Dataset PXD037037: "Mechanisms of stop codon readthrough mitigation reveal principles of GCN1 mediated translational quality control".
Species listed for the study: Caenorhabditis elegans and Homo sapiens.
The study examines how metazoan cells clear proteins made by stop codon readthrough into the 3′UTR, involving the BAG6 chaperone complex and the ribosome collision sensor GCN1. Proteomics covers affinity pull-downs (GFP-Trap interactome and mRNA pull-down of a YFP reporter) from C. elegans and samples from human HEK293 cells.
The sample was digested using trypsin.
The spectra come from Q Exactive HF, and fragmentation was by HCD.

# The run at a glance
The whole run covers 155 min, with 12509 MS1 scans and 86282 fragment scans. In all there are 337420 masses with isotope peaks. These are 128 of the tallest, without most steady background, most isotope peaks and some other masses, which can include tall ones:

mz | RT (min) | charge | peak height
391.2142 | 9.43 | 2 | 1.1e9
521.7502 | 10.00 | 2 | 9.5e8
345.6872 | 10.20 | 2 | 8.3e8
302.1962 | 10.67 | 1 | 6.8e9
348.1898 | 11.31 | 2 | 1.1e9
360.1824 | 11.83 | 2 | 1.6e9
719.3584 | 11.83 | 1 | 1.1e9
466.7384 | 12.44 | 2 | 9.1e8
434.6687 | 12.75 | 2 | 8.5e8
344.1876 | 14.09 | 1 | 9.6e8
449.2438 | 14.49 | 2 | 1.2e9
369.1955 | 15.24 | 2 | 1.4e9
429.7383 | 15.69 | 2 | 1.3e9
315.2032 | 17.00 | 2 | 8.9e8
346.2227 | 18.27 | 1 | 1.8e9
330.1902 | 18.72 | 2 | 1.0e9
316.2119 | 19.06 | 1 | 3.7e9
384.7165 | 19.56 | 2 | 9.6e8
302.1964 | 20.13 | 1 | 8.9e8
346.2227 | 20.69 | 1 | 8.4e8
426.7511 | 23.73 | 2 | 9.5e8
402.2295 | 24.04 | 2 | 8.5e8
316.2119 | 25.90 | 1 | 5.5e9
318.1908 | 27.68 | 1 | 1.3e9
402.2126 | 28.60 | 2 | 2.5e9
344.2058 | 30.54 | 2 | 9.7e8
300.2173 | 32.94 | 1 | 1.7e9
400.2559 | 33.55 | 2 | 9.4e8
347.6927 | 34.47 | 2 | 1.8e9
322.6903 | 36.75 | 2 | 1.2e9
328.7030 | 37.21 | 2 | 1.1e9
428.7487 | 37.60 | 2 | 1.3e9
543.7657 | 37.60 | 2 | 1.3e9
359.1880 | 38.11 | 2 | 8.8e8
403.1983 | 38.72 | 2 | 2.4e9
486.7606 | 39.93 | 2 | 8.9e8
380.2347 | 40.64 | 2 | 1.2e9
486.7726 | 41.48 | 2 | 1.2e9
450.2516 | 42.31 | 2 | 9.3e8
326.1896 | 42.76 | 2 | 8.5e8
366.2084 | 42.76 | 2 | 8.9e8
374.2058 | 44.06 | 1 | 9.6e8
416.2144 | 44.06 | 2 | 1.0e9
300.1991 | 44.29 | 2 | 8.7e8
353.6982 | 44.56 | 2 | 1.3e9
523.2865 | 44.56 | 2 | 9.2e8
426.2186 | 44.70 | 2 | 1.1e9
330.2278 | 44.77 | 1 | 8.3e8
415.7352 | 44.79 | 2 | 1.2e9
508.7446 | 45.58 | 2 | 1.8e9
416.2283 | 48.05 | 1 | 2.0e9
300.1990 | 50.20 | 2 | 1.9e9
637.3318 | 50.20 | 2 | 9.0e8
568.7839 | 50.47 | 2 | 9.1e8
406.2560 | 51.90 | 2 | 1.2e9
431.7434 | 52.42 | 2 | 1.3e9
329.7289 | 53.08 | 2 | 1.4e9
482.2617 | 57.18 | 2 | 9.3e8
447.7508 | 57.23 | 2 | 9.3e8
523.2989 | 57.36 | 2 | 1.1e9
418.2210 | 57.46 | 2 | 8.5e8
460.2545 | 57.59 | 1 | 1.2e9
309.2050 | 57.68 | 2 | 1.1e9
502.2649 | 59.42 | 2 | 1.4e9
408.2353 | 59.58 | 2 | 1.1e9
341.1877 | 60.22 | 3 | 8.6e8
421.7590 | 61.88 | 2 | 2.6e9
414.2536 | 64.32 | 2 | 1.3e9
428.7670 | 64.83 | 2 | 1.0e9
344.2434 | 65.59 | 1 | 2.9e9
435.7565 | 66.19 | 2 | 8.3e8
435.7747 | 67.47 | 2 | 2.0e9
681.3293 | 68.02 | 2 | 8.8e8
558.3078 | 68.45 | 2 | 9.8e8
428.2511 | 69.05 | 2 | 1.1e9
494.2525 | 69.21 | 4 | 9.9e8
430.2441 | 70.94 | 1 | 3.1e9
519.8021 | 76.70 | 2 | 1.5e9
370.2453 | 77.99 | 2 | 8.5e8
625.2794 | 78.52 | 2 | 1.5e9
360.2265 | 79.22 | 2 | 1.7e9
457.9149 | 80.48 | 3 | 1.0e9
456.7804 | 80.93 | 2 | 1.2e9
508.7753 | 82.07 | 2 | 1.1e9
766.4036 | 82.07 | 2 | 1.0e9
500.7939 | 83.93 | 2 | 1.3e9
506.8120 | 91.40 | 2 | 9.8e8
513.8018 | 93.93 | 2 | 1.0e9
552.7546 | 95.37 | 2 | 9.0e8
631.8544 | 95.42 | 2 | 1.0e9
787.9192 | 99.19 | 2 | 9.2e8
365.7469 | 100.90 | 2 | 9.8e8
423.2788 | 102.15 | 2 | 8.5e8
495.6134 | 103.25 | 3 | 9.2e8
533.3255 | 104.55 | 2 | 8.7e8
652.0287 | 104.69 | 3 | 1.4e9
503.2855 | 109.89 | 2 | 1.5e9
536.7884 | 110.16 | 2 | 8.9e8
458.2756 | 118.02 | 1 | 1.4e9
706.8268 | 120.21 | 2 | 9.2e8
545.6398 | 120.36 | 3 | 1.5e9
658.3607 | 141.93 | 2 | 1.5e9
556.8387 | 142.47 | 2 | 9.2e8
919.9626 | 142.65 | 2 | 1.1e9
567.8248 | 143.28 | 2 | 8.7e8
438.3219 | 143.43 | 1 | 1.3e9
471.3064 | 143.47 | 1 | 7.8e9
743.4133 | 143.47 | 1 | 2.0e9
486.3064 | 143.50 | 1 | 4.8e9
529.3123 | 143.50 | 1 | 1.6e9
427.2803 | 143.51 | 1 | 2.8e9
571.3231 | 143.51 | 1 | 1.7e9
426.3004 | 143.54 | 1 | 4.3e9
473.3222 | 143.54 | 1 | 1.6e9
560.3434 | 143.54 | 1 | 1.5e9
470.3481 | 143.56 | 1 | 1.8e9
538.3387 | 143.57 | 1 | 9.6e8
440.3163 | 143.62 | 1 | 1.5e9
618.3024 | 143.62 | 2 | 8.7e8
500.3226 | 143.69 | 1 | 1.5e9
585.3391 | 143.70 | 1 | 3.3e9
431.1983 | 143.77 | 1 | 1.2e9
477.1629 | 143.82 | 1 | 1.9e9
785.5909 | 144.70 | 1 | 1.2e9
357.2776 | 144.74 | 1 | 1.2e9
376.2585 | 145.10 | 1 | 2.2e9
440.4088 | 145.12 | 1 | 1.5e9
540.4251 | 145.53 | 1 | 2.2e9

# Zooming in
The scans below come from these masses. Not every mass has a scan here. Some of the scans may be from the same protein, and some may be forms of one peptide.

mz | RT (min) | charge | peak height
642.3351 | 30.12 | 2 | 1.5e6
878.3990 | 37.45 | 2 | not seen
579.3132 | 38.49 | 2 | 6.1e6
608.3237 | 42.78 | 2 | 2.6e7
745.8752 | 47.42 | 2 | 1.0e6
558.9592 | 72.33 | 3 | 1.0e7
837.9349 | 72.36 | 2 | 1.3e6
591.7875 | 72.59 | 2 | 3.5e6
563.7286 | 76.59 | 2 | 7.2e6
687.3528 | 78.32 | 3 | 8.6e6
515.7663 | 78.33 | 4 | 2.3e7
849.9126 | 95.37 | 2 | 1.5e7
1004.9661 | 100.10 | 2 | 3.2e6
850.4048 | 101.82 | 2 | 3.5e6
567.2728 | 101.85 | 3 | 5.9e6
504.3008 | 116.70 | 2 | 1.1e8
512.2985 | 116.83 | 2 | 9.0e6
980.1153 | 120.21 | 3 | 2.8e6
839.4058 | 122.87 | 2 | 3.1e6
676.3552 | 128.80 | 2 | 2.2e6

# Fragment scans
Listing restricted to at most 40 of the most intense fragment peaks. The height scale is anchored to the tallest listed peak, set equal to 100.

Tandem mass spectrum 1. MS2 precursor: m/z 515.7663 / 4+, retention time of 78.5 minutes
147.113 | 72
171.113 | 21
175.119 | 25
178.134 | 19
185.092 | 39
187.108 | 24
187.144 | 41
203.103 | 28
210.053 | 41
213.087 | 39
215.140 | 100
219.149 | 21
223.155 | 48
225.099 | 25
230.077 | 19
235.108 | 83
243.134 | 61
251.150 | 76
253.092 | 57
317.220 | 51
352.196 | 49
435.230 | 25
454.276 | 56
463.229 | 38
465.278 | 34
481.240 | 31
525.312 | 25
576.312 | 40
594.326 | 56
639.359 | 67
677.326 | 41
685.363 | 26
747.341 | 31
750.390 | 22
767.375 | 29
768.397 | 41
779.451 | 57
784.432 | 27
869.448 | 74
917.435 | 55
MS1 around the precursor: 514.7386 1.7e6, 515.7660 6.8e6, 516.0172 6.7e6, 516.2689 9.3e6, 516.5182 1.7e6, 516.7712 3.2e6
Assignment: IETIHLPDNGTTENAHGLK [0.98]
Identified fragments: 147.113 y1+; 317.220 y3+; 454.276 y4+; 525.312 y5+; 639.359 y6+; 768.397 y7+; 869.448 y8+; 435.230 y8++; 677.326 y13++; 243.134 b2+; 594.326 b5+; 750.390 y7-H2O+; 576.312 b5-H2O+; 215.140 a2+; 171.113 int(GL); 185.092 int(PD-CO); 203.103 int(TT); 213.087 int(PD); 223.155 int(IH-CO); 230.077 int(DN); 251.150 int(IH); 352.196 int(TIH); 463.229 int(HLPD); 481.240 int(ETIH)

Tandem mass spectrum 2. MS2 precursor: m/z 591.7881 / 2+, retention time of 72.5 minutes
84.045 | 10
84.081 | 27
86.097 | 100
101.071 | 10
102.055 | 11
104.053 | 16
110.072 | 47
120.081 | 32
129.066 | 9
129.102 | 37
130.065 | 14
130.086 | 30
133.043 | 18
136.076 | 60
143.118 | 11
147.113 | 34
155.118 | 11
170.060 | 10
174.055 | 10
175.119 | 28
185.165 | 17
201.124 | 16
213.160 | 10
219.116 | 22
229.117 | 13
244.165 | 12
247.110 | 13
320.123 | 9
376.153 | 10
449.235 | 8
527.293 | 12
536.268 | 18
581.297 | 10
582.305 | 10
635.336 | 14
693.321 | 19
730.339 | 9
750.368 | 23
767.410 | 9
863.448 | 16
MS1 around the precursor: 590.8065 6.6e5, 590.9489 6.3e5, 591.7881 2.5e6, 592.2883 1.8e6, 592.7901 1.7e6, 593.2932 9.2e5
Assignment: unidentified

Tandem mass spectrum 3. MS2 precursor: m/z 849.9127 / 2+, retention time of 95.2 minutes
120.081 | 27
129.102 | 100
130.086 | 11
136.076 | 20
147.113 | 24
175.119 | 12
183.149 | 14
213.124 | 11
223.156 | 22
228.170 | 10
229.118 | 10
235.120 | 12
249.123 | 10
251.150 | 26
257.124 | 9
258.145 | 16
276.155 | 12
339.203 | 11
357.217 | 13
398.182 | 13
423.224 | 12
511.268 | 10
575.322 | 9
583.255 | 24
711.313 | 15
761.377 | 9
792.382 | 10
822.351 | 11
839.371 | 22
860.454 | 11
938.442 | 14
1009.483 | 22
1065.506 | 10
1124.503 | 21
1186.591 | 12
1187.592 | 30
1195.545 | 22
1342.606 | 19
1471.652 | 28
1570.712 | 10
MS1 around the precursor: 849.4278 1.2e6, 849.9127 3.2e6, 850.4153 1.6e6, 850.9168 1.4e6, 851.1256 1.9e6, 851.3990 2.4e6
Assignment: KVEFADAVQQC[Carbamidomethyl]FEK [0.99]
Identified fragments: 147.113 y1+; 276.155 y2+; 423.224 y3+; 583.255 y4+; 711.313 y5+; 839.371 y6+; 938.442 y7+; 1009.483 y8+; 1124.503 y9+; 1195.545 y10+; 1342.606 y11+; 1471.652 y12+; 1570.712 y13+; 228.170 b2+; 357.217 b3+; 575.322 b5+; 761.377 b7+; 860.454 b8+; 129.102 y1-H2O+; 130.086 y1-NH3+; 258.145 y2-H2O+; 822.351 y6-NH3+; 339.203 b3-H2O+; 229.118 int(VE); 257.124 int(QQ); 120.081 imm. F

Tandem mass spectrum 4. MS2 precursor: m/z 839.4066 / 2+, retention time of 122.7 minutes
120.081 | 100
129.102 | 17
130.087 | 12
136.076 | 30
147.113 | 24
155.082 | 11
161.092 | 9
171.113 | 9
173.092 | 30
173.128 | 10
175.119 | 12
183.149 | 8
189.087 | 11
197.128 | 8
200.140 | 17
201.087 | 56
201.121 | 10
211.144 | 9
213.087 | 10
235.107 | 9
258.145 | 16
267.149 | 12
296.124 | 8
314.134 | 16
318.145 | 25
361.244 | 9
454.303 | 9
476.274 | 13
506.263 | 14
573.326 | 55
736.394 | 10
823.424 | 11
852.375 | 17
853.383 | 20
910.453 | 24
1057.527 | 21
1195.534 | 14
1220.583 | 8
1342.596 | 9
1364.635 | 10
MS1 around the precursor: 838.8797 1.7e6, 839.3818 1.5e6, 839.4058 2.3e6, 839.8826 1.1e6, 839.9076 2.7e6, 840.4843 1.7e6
Assignment: AELGSYFSSYPDTIK [0.99]
Identified fragments: 147.113 y1+; 361.244 y3+; 476.274 y4+; 573.326 y5+; 736.394 y6+; 823.424 y7+; 910.453 y8+; 1057.527 y9+; 1220.583 y10+; 1364.635 y12+; 201.087 b2+; 129.102 y1-H2O+; 130.087 y1-NH3+; 173.092 a2+; 171.113 int(LG); 213.087 int(PD); 235.107 int(FS); 258.145 int(LGS); 296.124 int(PDT-H2O); 314.134 int(PDT); 120.081 imm. F; 136.076 imm. Y

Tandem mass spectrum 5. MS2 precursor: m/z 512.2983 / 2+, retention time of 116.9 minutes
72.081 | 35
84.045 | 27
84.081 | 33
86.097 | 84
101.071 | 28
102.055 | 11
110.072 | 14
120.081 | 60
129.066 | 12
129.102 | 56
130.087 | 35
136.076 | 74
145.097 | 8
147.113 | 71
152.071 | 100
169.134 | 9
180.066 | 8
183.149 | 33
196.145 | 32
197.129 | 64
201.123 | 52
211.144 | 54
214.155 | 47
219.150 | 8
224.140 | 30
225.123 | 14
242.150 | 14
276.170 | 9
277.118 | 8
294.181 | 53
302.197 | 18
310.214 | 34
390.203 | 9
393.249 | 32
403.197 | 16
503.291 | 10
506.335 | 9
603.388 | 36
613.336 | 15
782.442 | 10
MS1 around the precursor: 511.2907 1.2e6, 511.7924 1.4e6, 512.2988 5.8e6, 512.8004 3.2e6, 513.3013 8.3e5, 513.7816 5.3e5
Assignment: unidentified

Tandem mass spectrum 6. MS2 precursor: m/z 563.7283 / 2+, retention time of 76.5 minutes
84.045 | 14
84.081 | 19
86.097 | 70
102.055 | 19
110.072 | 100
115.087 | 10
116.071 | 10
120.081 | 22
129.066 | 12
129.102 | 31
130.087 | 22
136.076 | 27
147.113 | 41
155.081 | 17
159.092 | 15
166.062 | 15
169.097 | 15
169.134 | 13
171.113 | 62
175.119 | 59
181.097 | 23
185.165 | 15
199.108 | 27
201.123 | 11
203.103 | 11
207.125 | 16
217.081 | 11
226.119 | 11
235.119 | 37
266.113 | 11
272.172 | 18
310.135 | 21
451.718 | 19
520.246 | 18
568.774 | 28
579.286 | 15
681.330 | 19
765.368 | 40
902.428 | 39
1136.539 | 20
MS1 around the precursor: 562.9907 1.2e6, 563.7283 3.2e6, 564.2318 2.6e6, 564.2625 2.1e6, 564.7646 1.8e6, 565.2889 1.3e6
Assignment: unidentified

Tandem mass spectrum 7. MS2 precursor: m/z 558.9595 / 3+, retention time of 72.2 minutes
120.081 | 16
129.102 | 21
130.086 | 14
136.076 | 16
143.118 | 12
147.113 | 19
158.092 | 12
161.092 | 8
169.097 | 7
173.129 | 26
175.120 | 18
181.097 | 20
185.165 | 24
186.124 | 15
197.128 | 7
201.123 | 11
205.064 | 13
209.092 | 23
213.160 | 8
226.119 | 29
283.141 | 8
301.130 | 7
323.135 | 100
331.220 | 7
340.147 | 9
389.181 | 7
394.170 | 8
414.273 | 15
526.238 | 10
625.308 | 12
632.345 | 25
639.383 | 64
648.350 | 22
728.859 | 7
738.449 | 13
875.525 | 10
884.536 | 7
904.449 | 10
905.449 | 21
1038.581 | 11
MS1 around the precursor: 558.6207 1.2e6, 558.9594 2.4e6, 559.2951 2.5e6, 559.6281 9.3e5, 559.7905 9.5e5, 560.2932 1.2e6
Assignment: EPNAPQYHVPQGPIK [0.99]
Identified fragments: 147.113 y1+; 414.273 y4+; 639.383 y6+; 738.449 y7+; 875.525 y8+; 1038.581 y9+; 632.345 y11++; 129.102 y1-H2O+; 130.086 y1-NH3+; 209.092 b2-H2O+; 323.135 b3-H2O+; 394.170 b4-H2O+; 169.097 int(AP); 197.128 int(VP); 226.119 int(PQ); 283.141 int(PNA); 301.130 int(YH); 389.181 int(PQY); 526.238 int(PQYH); 625.308 int(PQYHV); 136.076 imm. Y

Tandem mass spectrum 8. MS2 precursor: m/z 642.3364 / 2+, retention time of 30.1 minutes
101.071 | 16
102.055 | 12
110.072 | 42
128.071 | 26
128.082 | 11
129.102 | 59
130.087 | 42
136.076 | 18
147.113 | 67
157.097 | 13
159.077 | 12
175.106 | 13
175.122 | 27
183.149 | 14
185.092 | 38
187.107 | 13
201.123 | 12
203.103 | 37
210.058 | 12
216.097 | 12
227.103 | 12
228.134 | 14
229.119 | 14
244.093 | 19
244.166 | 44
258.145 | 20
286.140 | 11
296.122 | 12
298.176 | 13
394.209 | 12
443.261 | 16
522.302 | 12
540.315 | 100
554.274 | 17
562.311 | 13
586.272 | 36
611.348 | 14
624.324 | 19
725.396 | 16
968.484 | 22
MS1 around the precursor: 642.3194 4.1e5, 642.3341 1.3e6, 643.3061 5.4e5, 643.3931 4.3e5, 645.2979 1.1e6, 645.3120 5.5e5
Assignment: TTINENAPPAQK [0.99]
Identified fragments: 147.113 y1+; 443.261 y4+; 540.315 y5+; 611.348 y6+; 725.396 y7+; 968.484 y9+; 203.103 b2+; 129.102 y1-H2O+; 130.087 y1-NH3+; 258.145 y2-NH3+; 185.092 b2-H2O+; 298.176 b3-H2O+; 175.106 a2+; 216.097 int(NE-CO); 228.134 int(IN); 244.093 int(NE); 394.209 int(PPAQ); 101.071 imm. Q; 102.055 imm. E

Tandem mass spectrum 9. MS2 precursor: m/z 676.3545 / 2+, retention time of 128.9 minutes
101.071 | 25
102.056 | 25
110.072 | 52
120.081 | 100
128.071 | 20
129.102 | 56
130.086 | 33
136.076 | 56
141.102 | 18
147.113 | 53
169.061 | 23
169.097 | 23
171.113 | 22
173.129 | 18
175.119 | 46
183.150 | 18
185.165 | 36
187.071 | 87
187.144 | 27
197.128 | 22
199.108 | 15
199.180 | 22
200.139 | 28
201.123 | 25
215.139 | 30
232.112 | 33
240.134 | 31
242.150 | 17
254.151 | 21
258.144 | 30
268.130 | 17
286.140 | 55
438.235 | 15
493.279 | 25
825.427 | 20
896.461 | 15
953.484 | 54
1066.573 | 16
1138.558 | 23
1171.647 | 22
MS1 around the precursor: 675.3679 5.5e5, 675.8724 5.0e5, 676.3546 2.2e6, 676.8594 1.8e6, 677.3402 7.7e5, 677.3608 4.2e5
Assignment: EGVLGAANFFQAK [0.99]
Identified fragments: 147.113 y1+; 493.279 y4+; 825.427 y7+; 896.461 y8+; 953.484 y9+; 1066.573 y10+; 187.071 b2+; 286.140 b3+; 129.102 y1-H2O+; 130.086 y1-NH3+; 200.139 y2-H2O+; 201.123 y2-NH3+; 169.061 b2-H2O+; 268.130 b3-H2O+; 438.235 b5-H2O+; 102.056 a1+; 258.144 a3+; 171.113 int(LG); 242.150 int(LGA); 101.071 imm. Q; 120.081 imm. F

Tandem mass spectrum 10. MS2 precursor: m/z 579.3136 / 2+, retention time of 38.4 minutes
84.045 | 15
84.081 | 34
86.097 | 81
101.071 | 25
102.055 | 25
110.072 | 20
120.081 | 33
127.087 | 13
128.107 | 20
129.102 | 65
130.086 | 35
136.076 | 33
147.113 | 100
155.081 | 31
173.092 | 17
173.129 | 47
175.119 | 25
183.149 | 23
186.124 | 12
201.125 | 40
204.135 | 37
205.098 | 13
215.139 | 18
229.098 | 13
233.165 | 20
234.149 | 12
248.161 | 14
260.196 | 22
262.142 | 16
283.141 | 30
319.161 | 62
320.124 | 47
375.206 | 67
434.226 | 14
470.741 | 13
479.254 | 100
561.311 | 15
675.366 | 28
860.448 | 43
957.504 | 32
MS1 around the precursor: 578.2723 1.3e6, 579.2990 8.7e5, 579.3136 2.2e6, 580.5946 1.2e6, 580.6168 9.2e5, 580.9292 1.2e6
Assignment: VTPGQGALATDK [0.99]
Identified fragments: 147.113 y1+; 262.142 y2+; 434.226 y4+; 675.366 y7+; 860.448 y9+; 957.504 y10+; 479.254 y10++; 201.125 b2+; 129.102 y1-H2O+; 130.086 y1-NH3+; 470.741 y10-NH3++; 173.129 a2+; 127.087 int(PG-CO); 155.081 int(PG); 173.092 int(AT); 283.141 int(PGQ); 84.045 imm. Q-NH3; 84.081 imm. K-NH3; 86.097 imm. L/I; 101.071 imm. Q

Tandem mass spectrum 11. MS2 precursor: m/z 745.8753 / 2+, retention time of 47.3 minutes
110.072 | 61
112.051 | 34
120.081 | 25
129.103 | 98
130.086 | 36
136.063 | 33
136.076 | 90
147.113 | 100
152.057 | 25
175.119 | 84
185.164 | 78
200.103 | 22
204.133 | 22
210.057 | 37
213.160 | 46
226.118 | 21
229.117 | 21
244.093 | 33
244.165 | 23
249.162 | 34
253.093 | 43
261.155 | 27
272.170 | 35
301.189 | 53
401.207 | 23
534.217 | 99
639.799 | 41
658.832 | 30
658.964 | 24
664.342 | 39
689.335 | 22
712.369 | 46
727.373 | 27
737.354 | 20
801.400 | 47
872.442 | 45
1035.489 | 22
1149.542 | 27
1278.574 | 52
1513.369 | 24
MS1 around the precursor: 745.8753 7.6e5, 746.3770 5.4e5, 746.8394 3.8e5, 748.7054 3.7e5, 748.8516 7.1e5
Assignment: IVENYAHTQYPR [0.99]
Identified fragments: 175.119 y1+; 272.170 y2+; 664.342 y5+; 801.400 y6+; 401.207 y6++; 872.442 y7+; 1035.489 y8+; 1149.542 y9+; 1278.574 y10+; 639.799 y10++; 689.335 y11++; 213.160 b2+; 185.164 a2+; 737.354 parent-NH3++; 229.117 int(VE); 244.093 int(EN); 110.072 imm. H; 136.076 imm. Y

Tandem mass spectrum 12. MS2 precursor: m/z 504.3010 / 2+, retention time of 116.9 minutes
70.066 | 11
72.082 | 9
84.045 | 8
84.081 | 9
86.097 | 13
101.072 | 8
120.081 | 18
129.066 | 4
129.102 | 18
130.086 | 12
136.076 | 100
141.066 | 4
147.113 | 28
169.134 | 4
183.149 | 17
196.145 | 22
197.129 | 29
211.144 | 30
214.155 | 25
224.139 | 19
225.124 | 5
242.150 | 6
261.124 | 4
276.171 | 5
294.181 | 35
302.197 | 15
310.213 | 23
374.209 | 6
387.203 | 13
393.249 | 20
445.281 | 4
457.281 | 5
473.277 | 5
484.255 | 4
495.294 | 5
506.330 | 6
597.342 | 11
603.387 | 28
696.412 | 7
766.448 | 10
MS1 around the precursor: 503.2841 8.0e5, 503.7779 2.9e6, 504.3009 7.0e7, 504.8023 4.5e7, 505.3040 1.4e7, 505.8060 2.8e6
Assignment: QLYPIVFK [0.99]
Identified fragments: 147.113 y1+; 294.181 y2+; 393.249 y3+; 506.330 y4+; 603.387 y5+; 302.197 y5++; 766.448 y6+; 242.150 b2+; 129.102 y1-H2O+; 130.086 y1-NH3+; 276.171 y2-H2O+; 224.139 b2-H2O+; 225.124 b2-NH3+; 387.203 b3-H2O+; 484.255 b4-H2O+; 597.342 b5-H2O+; 696.412 b6-H2O+; 101.072 a1+; 214.155 a2+; 495.294 parent-H2O++; 183.149 int(PI-CO); 211.144 int(PI); 261.124 int(YP); 310.213 int(PIV); 374.209 int(LYP); 457.281 int(PIVF); 473.277 int(YPIV); 70.066 imm. P; 72.082 imm. V; 84.045 imm. Q-NH3; 84.081 imm. K-NH3; 86.097 imm. L/I; 120.081 imm. F; 136.076 imm. Y

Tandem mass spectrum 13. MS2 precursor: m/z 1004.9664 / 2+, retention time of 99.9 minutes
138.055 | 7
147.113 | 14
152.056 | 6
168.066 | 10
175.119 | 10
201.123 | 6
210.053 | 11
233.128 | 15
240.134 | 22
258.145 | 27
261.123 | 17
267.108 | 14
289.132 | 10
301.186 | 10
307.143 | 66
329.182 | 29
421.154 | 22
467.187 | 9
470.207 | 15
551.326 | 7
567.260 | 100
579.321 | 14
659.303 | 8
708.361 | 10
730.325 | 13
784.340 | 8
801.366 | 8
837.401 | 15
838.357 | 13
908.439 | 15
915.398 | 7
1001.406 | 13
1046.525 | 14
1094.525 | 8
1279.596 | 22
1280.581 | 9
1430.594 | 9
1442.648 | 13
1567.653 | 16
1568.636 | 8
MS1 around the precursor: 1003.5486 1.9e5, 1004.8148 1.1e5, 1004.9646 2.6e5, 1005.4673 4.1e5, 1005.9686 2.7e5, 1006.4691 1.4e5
Assignment: GSLAIHEEAWNAYPYC[Carbamidomethyl]K [0.99]
Identified fragments: 147.113 y1+; 307.143 y2+; 470.207 y3+; 567.260 y4+; 730.325 y5+; 801.366 y6+; 915.398 y7+; 1430.594 y11+; 1567.653 y12+; 784.340 y12++; 258.145 b3+; 329.182 b4+; 579.321 b6+; 708.361 b7+; 837.401 b8+; 908.439 b9+; 1094.525 b10+; 1279.596 b12+; 1442.648 b13+; 289.132 y2-H2O+; 240.134 b3-H2O+; 301.186 a4+; 551.326 a6+; 201.123 int(SL); 233.128 int(YP-CO); 261.123 int(YP); 267.108 int(HE); 421.154 int(PYC[Carbamidomethyl]); 467.187 int(HEEA)

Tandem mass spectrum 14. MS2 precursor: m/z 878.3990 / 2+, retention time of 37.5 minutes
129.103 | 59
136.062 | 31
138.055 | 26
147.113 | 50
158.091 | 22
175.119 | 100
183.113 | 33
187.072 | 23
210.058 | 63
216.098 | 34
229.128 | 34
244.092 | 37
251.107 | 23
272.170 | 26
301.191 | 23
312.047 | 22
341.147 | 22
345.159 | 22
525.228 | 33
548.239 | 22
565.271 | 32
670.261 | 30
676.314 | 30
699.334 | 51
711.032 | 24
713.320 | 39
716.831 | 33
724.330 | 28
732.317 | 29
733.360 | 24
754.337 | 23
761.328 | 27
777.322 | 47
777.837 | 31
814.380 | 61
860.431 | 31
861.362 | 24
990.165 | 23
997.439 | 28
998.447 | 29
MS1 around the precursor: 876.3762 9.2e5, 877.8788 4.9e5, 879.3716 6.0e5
Assignment: no peptide assigned

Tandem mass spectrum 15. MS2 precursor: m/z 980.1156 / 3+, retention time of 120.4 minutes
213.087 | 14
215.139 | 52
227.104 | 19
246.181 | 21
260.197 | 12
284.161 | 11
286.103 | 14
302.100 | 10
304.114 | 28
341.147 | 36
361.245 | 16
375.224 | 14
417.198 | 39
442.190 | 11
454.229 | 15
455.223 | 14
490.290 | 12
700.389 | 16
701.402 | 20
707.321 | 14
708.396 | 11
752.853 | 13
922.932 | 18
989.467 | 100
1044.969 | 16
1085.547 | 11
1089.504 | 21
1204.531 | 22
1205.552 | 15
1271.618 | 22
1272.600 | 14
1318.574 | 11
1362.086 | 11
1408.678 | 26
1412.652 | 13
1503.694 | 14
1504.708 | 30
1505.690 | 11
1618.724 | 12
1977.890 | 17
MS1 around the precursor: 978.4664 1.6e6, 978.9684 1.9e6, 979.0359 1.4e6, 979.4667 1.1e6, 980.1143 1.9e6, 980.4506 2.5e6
Assignment: ITSDIDDAEPSEQQHGETFEAFETLK with an M+1 precursor [0.99]
Identified fragments: 260.197 y2+; 361.245 y3+; 490.290 y4+; 708.396 y6+; 1085.547 y9+; 1271.618 y11+; 1408.678 y12+; 989.467 y17++; 1089.504 y19++; 1204.531 y21++; 1318.574 y23++; 1362.086 y24++; 215.139 b2+; 417.198 b4+; 1044.969 y18-H2O++; 284.161 b3-H2O+; 227.104 int(EP); 286.103 int(TSD-H2O); 302.100 int(DDA); 304.114 int(TSD)

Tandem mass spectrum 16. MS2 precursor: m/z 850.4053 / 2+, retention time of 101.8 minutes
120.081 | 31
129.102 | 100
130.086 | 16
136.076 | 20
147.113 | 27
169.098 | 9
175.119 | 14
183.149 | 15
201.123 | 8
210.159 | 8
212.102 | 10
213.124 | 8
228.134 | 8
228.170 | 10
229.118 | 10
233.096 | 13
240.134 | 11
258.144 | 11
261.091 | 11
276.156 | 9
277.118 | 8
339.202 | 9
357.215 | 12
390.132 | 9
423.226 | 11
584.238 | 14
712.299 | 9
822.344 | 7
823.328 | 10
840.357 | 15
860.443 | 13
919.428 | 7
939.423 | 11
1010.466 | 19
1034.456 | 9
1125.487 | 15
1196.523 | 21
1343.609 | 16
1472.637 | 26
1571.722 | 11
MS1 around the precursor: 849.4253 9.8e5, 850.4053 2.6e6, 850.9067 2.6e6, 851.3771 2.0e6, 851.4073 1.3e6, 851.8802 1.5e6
Compared with scan 3, the neutral mass is about 0.99 Da heavier. Shared peaks include that scan's b2+, b3+, b8+, y1+, y2+ and y3+. Moved by the same mass: scan 3's y5+ to 712.299, y6+ to 840.357, y7+ to 939.423, y8+ to 1010.466, y9+ to 1125.487.
Assignment: KVEFADAVQQ[Deamidated]C[Carbamidomethyl]FEK [0.95]
Identified fragments: 147.113 y1+; 276.156 y2+; 423.226 y3+; 712.299 y5+; 840.357 y6+; 939.423 y7+; 1010.466 y8+; 1125.487 y9+; 1196.523 y10+; 1343.609 y11+; 1472.637 y12+; 1571.722 y13+; 228.170 b2+; 357.215 b3+; 860.443 b8+; 129.102 y1-H2O+; 130.086 y1-NH3+; 258.144 y2-H2O+; 822.344 y6-H2O+; 823.328 y6-NH3+; 210.159 b2-H2O+; 339.202 b3-H2O+; 201.123 int(VE-CO); 228.134 int(VQ); 229.118 int(VE); 277.118 int(EF); 120.081 imm. F

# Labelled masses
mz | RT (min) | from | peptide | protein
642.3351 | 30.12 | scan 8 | TTINENAPPAQK | agef-1
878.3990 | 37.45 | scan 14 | unlabelled | -
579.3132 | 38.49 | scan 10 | VTPGQGALATDK | agef-1
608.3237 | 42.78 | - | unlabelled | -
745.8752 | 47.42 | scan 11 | IVENYAHTQYPR | Phosphatidylinositol transfer protein N-terminal domain-containing protein (Q965T2)
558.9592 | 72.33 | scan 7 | EPNAPQYHVPQGPIK | unc-115
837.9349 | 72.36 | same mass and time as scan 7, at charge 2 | EPNAPQYHVPQGPIK | unc-115
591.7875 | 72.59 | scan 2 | unlabelled | -
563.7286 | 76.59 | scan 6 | unlabelled | -
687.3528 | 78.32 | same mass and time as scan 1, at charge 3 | IETIHLPDNGTTENAHGLK | Phosphatidylinositol transfer protein N-terminal domain-containing protein (Q965T2)
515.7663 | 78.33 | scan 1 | IETIHLPDNGTTENAHGLK | Phosphatidylinositol transfer protein N-terminal domain-containing protein (Q965T2)
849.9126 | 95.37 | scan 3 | KVEFADAVQQC[Carbamidomethyl]FEK | F37H8.5
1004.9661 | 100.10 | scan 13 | GSLAIHEEAWNAYPYC[Carbamidomethyl]K | Phosphatidylinositol transfer protein N-terminal domain-containing protein (Q965T2)
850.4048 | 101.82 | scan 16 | KVEFADAVQQ[Deamidated]C[Carbamidomethyl]FEK | F37H8.5
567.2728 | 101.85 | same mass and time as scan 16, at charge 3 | KVEFADAVQQ[Deamidated]C[Carbamidomethyl]FEK | F37H8.5
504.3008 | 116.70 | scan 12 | QLYPIVFK | F37H8.5
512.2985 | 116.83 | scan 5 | unlabelled | -
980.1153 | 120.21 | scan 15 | ITSDIDDAEPSEQQHGETFEAFETLK with an M+1 precursor | agef-1
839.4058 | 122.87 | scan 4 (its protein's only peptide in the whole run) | AELGSYFSSYPDTIK | cpr-9 (rests on one peptide)
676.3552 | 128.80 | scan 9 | EGVLGAANFFQAK | efhd-1

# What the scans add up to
- Scans 1, 11 and 13: 3 peptides of Phosphatidylinositol transfer protein N-terminal domain-containing protein (CELE_Y54F10AR.1, Q965T2). These scans cover residues 84-100, 117-135 and 210-221 of its 270 residues.
- Scans 3, 12 and 16: 2 peptides of GILT-like protein F37H8.5 (F37H8.5, O17861). These scans cover residues 96-103 and 168-181 of its 277 residues.
- Scans 8, 10 and 15: 3 peptides of SEC7 domain-containing protein (agef-1, G5EFH7). These scans cover residues 442-453, 486-511 and 711-722 of its 1594 residues.